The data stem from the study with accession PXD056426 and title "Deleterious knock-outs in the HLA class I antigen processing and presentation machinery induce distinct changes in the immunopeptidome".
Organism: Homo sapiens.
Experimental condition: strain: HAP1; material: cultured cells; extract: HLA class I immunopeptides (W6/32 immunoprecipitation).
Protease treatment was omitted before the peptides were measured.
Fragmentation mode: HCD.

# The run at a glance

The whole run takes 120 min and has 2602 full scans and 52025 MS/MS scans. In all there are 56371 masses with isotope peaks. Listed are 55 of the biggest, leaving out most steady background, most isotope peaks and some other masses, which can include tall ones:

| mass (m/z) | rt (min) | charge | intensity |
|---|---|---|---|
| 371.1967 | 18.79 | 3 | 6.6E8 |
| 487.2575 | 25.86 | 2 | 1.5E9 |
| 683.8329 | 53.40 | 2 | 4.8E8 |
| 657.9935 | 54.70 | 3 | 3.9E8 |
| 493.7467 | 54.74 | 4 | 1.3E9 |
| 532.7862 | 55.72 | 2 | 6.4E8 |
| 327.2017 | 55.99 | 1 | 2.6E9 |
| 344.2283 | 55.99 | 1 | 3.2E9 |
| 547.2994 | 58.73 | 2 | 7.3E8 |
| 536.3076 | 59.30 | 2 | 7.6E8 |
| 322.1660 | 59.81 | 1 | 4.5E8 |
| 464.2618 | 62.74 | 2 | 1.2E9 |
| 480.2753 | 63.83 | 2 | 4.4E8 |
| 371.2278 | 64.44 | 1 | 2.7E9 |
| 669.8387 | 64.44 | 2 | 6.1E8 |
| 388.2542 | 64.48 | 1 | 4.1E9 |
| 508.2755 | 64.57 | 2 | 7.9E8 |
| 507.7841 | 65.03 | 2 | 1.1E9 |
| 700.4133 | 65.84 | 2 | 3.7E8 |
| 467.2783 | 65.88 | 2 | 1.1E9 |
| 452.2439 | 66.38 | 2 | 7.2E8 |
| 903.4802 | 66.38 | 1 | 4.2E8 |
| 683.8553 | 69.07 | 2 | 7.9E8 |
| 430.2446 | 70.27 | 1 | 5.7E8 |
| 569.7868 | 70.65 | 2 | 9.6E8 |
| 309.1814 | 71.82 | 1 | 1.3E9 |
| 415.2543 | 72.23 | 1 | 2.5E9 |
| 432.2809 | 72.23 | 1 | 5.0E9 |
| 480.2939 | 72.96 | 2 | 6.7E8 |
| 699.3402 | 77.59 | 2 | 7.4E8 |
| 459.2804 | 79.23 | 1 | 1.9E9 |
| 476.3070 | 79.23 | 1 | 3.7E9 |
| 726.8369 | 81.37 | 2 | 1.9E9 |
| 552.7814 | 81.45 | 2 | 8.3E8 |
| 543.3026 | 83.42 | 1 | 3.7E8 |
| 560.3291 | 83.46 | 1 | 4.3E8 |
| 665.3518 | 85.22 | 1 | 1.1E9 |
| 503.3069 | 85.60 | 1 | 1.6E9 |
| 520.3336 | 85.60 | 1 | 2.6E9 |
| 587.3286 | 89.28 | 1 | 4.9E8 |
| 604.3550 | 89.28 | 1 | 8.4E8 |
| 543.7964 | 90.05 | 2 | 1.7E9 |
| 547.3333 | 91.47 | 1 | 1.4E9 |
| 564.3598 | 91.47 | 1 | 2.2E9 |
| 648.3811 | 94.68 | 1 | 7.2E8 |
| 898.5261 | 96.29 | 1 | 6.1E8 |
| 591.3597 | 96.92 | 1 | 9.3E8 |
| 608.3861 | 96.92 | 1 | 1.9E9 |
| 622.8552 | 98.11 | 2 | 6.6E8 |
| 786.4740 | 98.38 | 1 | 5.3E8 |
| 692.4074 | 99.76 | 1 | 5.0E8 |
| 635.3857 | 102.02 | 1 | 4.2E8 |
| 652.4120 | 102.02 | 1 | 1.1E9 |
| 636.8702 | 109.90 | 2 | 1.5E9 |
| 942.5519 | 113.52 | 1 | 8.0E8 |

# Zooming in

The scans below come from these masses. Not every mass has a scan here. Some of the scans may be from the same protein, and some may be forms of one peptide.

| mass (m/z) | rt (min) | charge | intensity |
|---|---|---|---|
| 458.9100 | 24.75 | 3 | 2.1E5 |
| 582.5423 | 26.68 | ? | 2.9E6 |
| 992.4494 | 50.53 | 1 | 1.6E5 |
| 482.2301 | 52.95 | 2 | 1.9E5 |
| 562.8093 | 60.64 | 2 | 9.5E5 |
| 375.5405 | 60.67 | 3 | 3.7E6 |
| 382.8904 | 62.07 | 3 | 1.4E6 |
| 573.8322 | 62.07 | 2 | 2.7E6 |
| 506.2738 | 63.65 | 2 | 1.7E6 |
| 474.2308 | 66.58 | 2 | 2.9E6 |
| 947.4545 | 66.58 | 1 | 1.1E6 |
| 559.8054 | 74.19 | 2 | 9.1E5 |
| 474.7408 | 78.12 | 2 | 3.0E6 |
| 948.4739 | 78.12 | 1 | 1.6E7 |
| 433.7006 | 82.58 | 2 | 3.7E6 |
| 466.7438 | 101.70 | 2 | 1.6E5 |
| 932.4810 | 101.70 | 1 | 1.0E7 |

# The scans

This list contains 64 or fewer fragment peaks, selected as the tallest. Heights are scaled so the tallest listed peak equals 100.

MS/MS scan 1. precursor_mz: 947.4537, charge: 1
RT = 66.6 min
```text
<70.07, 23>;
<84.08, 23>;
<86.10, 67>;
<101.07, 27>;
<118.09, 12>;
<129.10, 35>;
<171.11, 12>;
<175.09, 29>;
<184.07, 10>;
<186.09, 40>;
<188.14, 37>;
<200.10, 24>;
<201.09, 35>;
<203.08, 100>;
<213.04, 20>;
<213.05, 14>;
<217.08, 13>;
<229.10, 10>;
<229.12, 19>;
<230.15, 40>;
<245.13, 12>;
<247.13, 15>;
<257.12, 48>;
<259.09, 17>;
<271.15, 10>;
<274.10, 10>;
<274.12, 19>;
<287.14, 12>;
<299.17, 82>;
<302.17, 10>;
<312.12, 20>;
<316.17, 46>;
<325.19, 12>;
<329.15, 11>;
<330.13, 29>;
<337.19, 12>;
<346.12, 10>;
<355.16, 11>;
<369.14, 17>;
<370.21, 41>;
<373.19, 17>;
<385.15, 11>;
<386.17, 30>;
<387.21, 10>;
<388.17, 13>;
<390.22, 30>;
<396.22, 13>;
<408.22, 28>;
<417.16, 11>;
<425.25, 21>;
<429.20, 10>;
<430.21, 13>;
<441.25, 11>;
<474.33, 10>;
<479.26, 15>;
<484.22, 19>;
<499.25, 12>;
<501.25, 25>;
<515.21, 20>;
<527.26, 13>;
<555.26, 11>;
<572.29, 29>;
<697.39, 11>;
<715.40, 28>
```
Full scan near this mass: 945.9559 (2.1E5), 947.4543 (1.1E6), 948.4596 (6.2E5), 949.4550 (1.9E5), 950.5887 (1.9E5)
Matched peaks:
| m/z | ion |
|---|---|
| 118.09 | y1 +V |
| 247.13 | y2 +E |
| 203.08 | b2 +AM |
| 316.17 | b3 +L |
| 373.19 | b4 +G |
| 501.25 | b5 +Q |
| 572.29 | b6 +A |
| 229.12 | y2-H2O |
| 429.20 | y4-H2O |
| 484.22 | b5-NH3 |
| 555.26 | b6-NH3 |
| 175.09 | a2 |
| 257.12 | int(GQA) |
| 299.17 | int(LGQ) |
| 312.12 | int(AEE-H2O) |
| 329.15 | int(QAE) |
| 330.13 | int(AEE) |
| 370.21 | int(LGQA) |
| 386.17 | int(GQAE) |
| 430.21 | int(MLGQ) |
| 86.10 | imm(L/I) |
| 101.07 | imm(Q) |
Candidate: AMLGQAEEV (confidence 99%)
From: T-complex protein 1 subunit alpha (TCP1, P17987)

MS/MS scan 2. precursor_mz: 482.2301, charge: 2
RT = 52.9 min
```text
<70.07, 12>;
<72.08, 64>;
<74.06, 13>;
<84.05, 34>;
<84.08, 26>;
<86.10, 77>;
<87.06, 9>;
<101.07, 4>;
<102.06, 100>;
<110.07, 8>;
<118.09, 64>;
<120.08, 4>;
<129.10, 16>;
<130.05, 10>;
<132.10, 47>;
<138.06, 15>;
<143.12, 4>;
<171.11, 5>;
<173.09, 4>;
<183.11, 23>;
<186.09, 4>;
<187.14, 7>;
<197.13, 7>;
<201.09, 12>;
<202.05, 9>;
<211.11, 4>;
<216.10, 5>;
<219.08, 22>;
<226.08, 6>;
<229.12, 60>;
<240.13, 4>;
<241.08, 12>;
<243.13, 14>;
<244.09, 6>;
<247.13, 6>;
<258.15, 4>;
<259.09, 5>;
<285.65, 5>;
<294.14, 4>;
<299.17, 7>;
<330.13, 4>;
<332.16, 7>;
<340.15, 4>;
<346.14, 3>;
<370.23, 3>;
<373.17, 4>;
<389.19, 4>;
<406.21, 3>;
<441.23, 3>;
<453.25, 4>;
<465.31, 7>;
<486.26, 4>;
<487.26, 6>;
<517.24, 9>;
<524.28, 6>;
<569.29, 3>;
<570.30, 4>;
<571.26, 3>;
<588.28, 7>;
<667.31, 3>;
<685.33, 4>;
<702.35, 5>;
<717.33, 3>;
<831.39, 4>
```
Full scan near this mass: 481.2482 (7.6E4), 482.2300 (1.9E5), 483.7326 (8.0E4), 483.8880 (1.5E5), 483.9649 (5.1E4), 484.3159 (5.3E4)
Against scan 1, this peptide measures about 16.00 Da heavier. Shared peaks include scan 1's y1 and y2. Shifted by that mass: scan 1's b2 to 219.08, b3 to 332.16, b4 to 389.19, b5 to 517.24, b6 to 588.28.
Matched peaks:
| m/z | ion |
|---|---|
| 118.09 | y1 +V |
| 247.13 | y2 +E |
| 219.08 | b2 +AM[Oxidation] |
| 332.16 | b3 +L |
| 389.19 | b4 +G |
| 517.24 | b5 +Q |
| 588.28 | b6 +A |
| 717.33 | b7 +E |
| 229.12 | y2-H2O |
| 453.25 | b5-CH4SO |
| 524.28 | b6-CH4SO |
| 571.26 | b6-NH3 |
| 299.17 | int(LGQ) |
| 330.13 | int(AEE) |
| 72.08 | imm(V) |
| 84.05 | imm(E-H2O) |
| 86.10 | imm(L/I) |
| 101.07 | imm(Q) |
| 102.06 | imm(E) |
Candidate: AM[Oxidation]LGQAEEV (confidence 99%)
From: T-complex protein 1 subunit alpha (TCP1, P17987)

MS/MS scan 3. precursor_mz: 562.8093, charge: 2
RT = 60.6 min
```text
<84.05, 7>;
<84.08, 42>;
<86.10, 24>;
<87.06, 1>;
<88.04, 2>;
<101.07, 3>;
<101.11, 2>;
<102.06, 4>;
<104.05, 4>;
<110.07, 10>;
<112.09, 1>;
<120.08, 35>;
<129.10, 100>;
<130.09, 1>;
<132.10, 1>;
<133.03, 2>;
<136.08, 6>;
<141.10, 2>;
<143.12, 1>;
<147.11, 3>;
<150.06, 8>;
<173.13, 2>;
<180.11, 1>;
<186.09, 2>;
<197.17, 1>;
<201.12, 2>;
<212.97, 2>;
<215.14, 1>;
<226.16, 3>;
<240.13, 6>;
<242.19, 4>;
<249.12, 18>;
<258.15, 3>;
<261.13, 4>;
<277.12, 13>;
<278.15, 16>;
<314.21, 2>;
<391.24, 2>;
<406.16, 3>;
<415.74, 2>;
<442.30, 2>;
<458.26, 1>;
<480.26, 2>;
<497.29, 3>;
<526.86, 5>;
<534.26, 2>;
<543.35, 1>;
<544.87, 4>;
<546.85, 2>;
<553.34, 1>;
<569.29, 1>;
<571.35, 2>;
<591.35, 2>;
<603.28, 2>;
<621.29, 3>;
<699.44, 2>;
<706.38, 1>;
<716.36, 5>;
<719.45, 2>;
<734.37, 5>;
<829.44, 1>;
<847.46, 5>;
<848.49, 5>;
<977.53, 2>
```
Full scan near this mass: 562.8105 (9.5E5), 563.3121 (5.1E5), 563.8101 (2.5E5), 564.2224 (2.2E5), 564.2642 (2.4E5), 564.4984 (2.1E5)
Matched peaks:
| m/z | ion |
|---|---|
| 150.06 | y1 +M |
| 278.15 | y2 +K |
| 391.24 | y3 +I |
| 591.35 | y5 +SI |
| 719.45 | y6 +K |
| 848.49 | y7 +E |
| 977.53 | y8 +E |
| 277.12 | b2 +FE |
| 406.16 | b3 +E |
| 534.26 | b4 +K |
| 621.29 | b5 +S |
| 734.37 | b6 +I |
| 847.46 | b7 +I |
| 261.13 | y2-NH3 |
| 415.74 | y7-H2O(2+) |
| 480.26 | y8-H2O(2+) |
| 603.28 | b5-H2O |
| 716.36 | b6-H2O |
| 829.44 | b7-H2O |
| 249.12 | a2 |
| 706.38 | a6 |
| 173.13 | int(SI-CO) |
| 201.12 | int(SI) |
| 240.13 | int(EK-H2O) |
| 242.19 | int(IK) |
| 258.15 | int(EK) |
| 314.21 | int(SII) |
| 442.30 | int(KSII) |
| 458.26 | int(EKSI) |
| 84.05 | imm(E-H2O) |
| 84.08 | imm(K-NH3) |
| 86.10 | imm(L/I) |
| 101.11 | imm(K) |
| 102.06 | imm(E) |
| 104.05 | imm(M) |
| 120.08 | imm(F) |
Candidate: FEEKSIIKM (confidence 99%)
From: Sterol carrier protein 2 (SCP2, P22307)

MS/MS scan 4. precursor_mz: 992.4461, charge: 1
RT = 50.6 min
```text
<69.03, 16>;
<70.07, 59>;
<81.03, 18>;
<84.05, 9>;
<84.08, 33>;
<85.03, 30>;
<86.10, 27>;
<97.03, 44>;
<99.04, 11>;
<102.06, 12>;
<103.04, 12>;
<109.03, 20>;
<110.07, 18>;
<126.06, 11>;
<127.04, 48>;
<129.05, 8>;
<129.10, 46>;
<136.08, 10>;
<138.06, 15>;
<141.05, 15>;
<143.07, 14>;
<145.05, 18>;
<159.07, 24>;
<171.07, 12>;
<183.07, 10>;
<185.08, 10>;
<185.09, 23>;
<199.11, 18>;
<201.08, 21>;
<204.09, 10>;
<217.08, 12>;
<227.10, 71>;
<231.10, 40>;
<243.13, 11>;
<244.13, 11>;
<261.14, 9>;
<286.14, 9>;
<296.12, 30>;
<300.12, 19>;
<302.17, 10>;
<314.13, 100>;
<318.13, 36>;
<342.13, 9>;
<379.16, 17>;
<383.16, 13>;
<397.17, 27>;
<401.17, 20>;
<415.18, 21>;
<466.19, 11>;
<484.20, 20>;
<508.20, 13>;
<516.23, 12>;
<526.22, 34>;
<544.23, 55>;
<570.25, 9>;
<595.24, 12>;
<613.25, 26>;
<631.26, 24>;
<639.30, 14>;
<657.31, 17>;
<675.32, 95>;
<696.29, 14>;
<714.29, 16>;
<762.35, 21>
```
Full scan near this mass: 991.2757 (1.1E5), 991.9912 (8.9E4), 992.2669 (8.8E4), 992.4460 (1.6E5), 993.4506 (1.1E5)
Matched peaks:
| m/z | ion |
|---|---|
| 261.14 | y2 +EL |
| 675.32 | y6 |
| 762.35 | y7 +S |
| 231.10 | b2 +TE |
| 318.13 | b3 +S |
| 415.18 | b4 +P |
| 544.23 | b5 +E |
| 631.26 | b6 +S |
| 243.13 | y2-H2O |
| 657.31 | y6-H2O |
| 397.17 | b4-H2O |
| 526.22 | b5-H2O |
| 613.25 | b6-H2O |
| 516.23 | a5 |
| 296.12 | int(ESP-H2O) |
| 314.13 | int(ESP) |
| 401.17 | int(SPES) |
| 70.07 | imm(P) |
| 84.05 | imm(E-H2O) |
| 86.10 | imm(L/I) |
| 102.06 | imm(E) |
Candidate: TESPESTEL (confidence 99%)
From: Nesprin-2 (SYNE2, Q8WXH0)

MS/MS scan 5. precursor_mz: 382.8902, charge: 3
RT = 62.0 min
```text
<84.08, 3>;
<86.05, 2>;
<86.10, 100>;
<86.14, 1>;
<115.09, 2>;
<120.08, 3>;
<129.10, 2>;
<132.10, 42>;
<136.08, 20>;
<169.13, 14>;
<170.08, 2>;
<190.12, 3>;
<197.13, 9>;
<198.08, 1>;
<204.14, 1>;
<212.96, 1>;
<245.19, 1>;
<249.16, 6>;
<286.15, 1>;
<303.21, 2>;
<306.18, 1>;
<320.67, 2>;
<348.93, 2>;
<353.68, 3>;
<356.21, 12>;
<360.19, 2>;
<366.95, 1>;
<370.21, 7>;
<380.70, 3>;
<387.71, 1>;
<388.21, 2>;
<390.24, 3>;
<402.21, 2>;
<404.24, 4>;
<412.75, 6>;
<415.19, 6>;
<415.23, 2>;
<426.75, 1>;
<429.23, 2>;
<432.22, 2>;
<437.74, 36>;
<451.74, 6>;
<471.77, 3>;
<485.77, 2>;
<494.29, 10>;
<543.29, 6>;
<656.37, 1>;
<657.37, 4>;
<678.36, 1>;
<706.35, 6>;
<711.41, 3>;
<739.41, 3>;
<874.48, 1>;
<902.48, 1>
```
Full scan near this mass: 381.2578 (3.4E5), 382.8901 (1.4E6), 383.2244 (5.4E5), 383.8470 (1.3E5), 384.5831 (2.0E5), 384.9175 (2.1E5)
Matched peaks:
| m/z | ion |
|---|---|
| 132.10 | y1 +L |
| 245.19 | y2 +I |
| 286.15 | b2 +RE |
| 415.19 | b3 +E |
| 543.29 | b4 +K |
| 320.67 | b5(2+) +P |
| 739.41 | b6 +V |
| 370.21 | b6(2+) |
| 902.48 | b7 +Y |
| 451.74 | b7(2+) |
| 390.24 | y3-H2O |
| 711.41 | a6 |
| 874.48 | a7 |
| 169.13 | int(PV-CO) |
| 197.13 | int(PV) |
| 360.19 | int(PVY) |
| 84.08 | imm(K-NH3) |
| 86.10 | imm(L/I) |
| 136.08 | imm(Y) |
Candidate: REEKPVYIL (confidence 99%)
From: Cadherin-6 (CDH6, P55285)

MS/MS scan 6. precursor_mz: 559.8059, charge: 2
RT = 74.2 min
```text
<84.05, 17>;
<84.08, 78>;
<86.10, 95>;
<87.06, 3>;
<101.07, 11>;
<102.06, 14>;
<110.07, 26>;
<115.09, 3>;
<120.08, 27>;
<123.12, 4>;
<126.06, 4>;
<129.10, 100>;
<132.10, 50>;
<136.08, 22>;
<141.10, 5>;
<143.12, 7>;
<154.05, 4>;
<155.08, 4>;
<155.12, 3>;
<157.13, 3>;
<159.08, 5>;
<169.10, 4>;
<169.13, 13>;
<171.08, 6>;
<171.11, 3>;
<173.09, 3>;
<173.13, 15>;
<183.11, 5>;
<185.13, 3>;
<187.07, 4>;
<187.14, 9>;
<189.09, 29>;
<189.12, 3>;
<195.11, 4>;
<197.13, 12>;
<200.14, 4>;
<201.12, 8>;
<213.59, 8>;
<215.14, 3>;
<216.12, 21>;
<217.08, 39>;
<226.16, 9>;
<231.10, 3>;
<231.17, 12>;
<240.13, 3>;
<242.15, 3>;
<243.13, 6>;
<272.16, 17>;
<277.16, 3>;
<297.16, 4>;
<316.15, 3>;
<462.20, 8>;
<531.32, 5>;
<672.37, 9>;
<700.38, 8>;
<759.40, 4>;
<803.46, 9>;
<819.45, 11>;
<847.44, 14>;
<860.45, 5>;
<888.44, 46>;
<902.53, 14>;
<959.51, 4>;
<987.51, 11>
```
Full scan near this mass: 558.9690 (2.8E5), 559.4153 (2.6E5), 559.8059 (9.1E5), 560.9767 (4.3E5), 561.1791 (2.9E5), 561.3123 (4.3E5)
Matched peaks:
| m/z | ion |
|---|---|
| 132.10 | y1 +L |
| 231.17 | y2 +V |
| 803.46 | y7 |
| 902.53 | y8 +V |
| 217.08 | b2 +SE |
| 316.15 | b3 +V |
| 672.37 | b6 +SRI |
| 759.40 | b7 +S |
| 888.44 | b8 +E |
| 987.51 | b9 +V |
| 189.09 | a2 |
| 860.45 | a8 |
| 959.51 | a9 |
| 84.05 | imm(E-H2O) |
| 86.10 | imm(L/I) |
| 102.06 | imm(E) |
Candidate: SEVSRISEVL (confidence 99%)
From: Cytoskeleton-associated protein 4 (CKAP4, Q07065)

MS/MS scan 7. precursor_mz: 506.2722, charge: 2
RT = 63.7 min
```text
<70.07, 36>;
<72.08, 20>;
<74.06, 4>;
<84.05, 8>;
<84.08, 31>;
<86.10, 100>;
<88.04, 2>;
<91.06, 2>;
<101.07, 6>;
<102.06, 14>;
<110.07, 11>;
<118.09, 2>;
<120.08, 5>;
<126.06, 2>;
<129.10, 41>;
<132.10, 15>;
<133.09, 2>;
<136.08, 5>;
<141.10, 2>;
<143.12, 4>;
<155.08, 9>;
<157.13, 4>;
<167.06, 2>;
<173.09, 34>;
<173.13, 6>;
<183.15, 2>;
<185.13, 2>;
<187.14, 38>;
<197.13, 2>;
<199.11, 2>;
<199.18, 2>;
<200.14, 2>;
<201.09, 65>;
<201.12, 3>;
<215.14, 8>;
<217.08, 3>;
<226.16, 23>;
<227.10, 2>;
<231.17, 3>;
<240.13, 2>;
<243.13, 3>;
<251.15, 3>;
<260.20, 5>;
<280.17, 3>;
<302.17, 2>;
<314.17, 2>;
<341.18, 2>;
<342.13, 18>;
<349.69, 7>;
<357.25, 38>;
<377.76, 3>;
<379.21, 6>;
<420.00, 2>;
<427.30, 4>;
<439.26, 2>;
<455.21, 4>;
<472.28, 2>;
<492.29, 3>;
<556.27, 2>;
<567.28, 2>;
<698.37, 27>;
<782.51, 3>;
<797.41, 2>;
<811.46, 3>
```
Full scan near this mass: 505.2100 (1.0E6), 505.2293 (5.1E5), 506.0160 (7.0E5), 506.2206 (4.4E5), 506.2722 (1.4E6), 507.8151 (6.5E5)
Matched peaks:
| m/z | ion |
|---|---|
| 132.10 | y1 +L |
| 260.20 | y2 +K |
| 357.25 | y3 +P |
| 472.28 | y4 +D |
| 698.37 | y6 +PE |
| 349.69 | y6(2+) |
| 811.46 | y7 +I |
| 201.09 | b2 +AE |
| 314.17 | b3 +I |
| 173.09 | a2 |
| 199.11 | int(PE-CO) |
| 215.14 | int(EI-CO) |
| 226.16 | int(PK) |
| 227.10 | int(PE) |
| 243.13 | int(EI) |
| 341.18 | int(DPK) |
| 342.13 | int(PED) |
| 455.21 | int(IPED) |
| 567.28 | int(PEDPK) |
| 70.07 | imm(P) |
| 84.05 | imm(E-H2O) |
| 84.08 | imm(K-NH3) |
| 86.10 | imm(L/I) |
| 88.04 | imm(D) |
| 102.06 | imm(E) |
Candidate: AEIPEDPKL (confidence 99%)
From: Dedicator of cytokinesis protein 6 (DOCK6, Q96HP0)

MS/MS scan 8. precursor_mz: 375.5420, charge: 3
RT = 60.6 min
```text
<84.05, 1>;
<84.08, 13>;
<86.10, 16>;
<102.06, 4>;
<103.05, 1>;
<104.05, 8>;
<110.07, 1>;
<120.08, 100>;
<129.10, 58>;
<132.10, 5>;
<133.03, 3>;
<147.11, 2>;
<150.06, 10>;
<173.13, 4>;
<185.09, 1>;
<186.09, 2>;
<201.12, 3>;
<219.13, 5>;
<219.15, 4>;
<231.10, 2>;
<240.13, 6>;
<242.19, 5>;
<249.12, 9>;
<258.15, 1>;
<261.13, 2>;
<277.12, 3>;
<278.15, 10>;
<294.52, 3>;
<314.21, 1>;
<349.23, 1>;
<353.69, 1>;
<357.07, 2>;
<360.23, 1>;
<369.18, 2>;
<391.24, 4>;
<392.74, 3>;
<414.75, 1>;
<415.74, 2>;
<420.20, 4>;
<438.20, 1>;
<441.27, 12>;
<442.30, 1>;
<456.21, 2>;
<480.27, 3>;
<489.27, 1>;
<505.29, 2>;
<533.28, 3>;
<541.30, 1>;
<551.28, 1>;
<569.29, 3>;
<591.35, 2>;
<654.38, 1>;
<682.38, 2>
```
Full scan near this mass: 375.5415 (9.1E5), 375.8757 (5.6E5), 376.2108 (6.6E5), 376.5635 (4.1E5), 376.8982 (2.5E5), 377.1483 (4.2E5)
Same neutral mass as scan 3, in a different charge state and at about the same time. Recurring here: that scan's b2, y1, y2, y3 and y5.
Matched peaks:
| m/z | ion |
|---|---|
| 150.06 | y1 +M |
| 278.15 | y2 +K |
| 391.24 | y3 +I |
| 591.35 | y5 +SI |
| 360.23 | y6(2+) +K |
| 489.27 | y8(2+) +EE |
| 277.12 | b2 +FE |
| 261.13 | y2-NH3 |
| 415.74 | y7-H2O(2+) |
| 480.27 | y8-H2O(2+) |
| 249.12 | a2 |
| 173.13 | int(SI-CO) |
| 201.12 | int(SI) |
| 240.13 | int(EK-H2O) |
| 242.19 | int(IK) |
| 258.15 | int(EK) |
| 314.21 | int(SII) |
| 442.30 | int(KSII) |
| 84.05 | imm(E-H2O) |
| 84.08 | imm(K-NH3) |
| 86.10 | imm(L/I) |
| 102.06 | imm(E) |
| 104.05 | imm(M) |
| 120.08 | imm(F) |
Candidate: FEEKSIIKM (confidence 99%)
From: Sterol carrier protein 2 (SCP2, P22307)

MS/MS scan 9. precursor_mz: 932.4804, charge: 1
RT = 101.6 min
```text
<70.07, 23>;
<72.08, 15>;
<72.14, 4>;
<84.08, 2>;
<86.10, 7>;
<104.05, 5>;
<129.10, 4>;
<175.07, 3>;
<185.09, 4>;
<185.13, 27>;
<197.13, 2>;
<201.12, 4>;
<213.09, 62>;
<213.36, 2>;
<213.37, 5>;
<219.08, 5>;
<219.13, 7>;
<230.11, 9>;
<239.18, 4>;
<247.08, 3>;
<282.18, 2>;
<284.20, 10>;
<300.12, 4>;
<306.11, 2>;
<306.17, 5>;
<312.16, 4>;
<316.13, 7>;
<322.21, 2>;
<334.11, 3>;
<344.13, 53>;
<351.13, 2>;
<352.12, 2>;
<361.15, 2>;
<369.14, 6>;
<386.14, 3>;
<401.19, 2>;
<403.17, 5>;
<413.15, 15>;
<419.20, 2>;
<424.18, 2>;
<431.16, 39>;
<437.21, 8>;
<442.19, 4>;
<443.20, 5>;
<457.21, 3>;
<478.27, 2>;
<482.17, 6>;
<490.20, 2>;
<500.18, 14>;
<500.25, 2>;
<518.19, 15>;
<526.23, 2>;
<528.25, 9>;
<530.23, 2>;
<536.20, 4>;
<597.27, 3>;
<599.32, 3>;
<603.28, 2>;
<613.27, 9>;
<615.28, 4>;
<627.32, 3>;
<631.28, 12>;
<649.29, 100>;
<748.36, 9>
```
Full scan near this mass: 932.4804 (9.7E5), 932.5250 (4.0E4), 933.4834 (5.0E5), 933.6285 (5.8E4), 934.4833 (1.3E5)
Matched peaks:
| m/z | ion |
|---|---|
| 219.13 | y2 +SL |
| 306.17 | y3 +S |
| 437.21 | y4 +M |
| 649.29 | y6 +PD |
| 748.36 | y7 +V |
| 185.13 | b2 +LA |
| 284.20 | b3 +V |
| 627.32 | b6 +PDM |
| 201.12 | y2-H2O |
| 419.20 | y4-H2O |
| 631.28 | y6-H2O |
| 478.27 | b5-H2O |
| 599.32 | a6 |
| 306.11 | int(MSS) |
| 312.16 | int(VPD) |
| 334.11 | int(DMS) |
| 344.13 | int(PDM) |
| 431.16 | int(PDMS) |
| 443.20 | int(VPDM) |
| 518.19 | int(PDMSS) |
| 70.07 | imm(P) |
| 72.08 | imm(V) |
| 86.10 | imm(L/I) |
| 104.05 | imm(M) |
Candidate: LAVPDMSSL (confidence 99%)
From: Importin subunit alpha-1 (KPNA2, P52292)

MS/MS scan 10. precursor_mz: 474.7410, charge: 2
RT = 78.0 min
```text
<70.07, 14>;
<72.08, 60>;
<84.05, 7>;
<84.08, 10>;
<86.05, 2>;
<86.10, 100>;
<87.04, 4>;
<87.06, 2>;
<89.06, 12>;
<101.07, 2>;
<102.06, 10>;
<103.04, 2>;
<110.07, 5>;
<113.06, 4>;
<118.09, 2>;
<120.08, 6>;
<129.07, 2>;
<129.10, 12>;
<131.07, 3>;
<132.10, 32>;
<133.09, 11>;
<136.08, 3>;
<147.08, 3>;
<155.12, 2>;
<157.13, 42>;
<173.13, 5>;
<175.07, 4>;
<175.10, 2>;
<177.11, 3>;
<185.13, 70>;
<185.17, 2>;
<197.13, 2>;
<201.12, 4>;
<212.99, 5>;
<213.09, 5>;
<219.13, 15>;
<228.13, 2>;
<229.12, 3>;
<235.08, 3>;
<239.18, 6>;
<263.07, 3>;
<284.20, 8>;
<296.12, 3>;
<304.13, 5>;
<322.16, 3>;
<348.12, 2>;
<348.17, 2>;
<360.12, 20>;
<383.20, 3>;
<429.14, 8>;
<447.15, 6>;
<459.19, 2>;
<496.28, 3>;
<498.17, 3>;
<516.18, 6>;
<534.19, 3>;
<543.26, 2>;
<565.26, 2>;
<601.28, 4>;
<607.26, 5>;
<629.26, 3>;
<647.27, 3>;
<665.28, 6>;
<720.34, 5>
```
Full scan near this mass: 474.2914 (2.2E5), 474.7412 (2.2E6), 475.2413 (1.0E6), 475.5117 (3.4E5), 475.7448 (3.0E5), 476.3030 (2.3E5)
Against scan 9, the neutral mass is about 15.99 Da heavier. Shared peaks include that scan's b2, b3 and y2. Shifted by that mass: scan 9's y6 to 665.28.
Matched peaks:
| m/z | ion |
|---|---|
| 132.10 | y1 +L |
| 219.13 | y2 +S |
| 665.28 | y6 |
| 185.13 | b2 +LA |
| 284.20 | b3 +V |
| 496.28 | b5 +PD |
| 201.12 | y2-H2O |
| 601.28 | y6-CH4SO |
| 647.27 | y6-H2O |
| 157.13 | a2 |
| 147.08 | int(SS-CO) |
| 175.07 | int(SS) |
| 197.13 | int(VP) |
| 213.09 | int(PD) |
| 235.08 | int(M[Oxidation]S) |
| 263.07 | int(DM[Oxidation]) |
| 360.12 | int(PDM[Oxidation]) |
| 447.15 | int(PDM[Oxidation]S) |
| 459.19 | int(VPDM[Oxidation]) |
| 534.19 | int(PDM[Oxidation]SS) |
| 70.07 | imm(P) |
| 72.08 | imm(V) |
| 86.10 | imm(L/I) |
Candidate: LAVPDM[Oxidation]SSL (confidence 99%)
From: Importin subunit alpha-1 (KPNA2, P52292)

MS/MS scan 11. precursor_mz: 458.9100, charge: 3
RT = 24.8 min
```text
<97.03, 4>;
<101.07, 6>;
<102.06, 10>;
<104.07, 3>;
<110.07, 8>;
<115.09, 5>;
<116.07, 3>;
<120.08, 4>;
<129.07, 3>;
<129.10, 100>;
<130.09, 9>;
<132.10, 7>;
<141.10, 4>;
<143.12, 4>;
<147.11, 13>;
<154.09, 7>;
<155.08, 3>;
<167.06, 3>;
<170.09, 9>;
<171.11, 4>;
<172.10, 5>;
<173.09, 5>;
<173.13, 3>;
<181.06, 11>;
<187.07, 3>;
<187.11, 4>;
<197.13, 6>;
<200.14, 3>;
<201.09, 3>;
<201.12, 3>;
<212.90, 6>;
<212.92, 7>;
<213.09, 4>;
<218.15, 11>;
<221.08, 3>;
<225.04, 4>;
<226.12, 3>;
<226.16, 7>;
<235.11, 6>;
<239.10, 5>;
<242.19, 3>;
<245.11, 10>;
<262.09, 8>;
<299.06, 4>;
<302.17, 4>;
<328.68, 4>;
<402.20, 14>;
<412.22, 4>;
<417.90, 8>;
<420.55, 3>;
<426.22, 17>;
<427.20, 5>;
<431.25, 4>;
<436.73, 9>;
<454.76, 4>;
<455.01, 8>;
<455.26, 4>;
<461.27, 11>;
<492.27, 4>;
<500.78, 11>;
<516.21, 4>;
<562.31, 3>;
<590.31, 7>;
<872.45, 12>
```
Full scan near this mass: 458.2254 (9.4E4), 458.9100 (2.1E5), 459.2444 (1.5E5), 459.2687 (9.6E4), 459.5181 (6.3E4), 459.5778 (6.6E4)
Matched peaks: none
Candidate: not identified

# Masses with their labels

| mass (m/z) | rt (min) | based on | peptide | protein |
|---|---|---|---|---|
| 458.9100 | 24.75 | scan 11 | not assigned | - |
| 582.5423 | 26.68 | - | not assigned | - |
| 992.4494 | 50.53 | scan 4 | TESPESTEL | SYNE2 |
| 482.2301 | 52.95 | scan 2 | AM[Oxidation]LGQAEEV | TCP1 |
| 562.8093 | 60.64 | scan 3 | FEEKSIIKM | SCP2 |
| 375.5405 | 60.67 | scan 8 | FEEKSIIKM | SCP2 |
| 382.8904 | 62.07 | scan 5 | REEKPVYIL | CDH6 |
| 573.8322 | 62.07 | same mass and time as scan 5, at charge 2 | REEKPVYIL | CDH6 |
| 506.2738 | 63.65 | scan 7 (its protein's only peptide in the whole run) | AEIPEDPKL | DOCK6 (rests on one peptide) |
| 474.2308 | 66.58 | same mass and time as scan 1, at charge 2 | AMLGQAEEV | TCP1 |
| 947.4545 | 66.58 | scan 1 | AMLGQAEEV | TCP1 |
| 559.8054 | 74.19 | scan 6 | SEVSRISEVL | CKAP4 |
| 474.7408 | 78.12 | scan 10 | LAVPDM[Oxidation]SSL | KPNA2 |
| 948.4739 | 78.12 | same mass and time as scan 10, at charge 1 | LAVPDM[Oxidation]SSL | KPNA2 |
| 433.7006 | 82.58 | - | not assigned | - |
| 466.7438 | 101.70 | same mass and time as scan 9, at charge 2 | LAVPDMSSL | KPNA2 |
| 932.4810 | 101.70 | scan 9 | LAVPDMSSL | KPNA2 |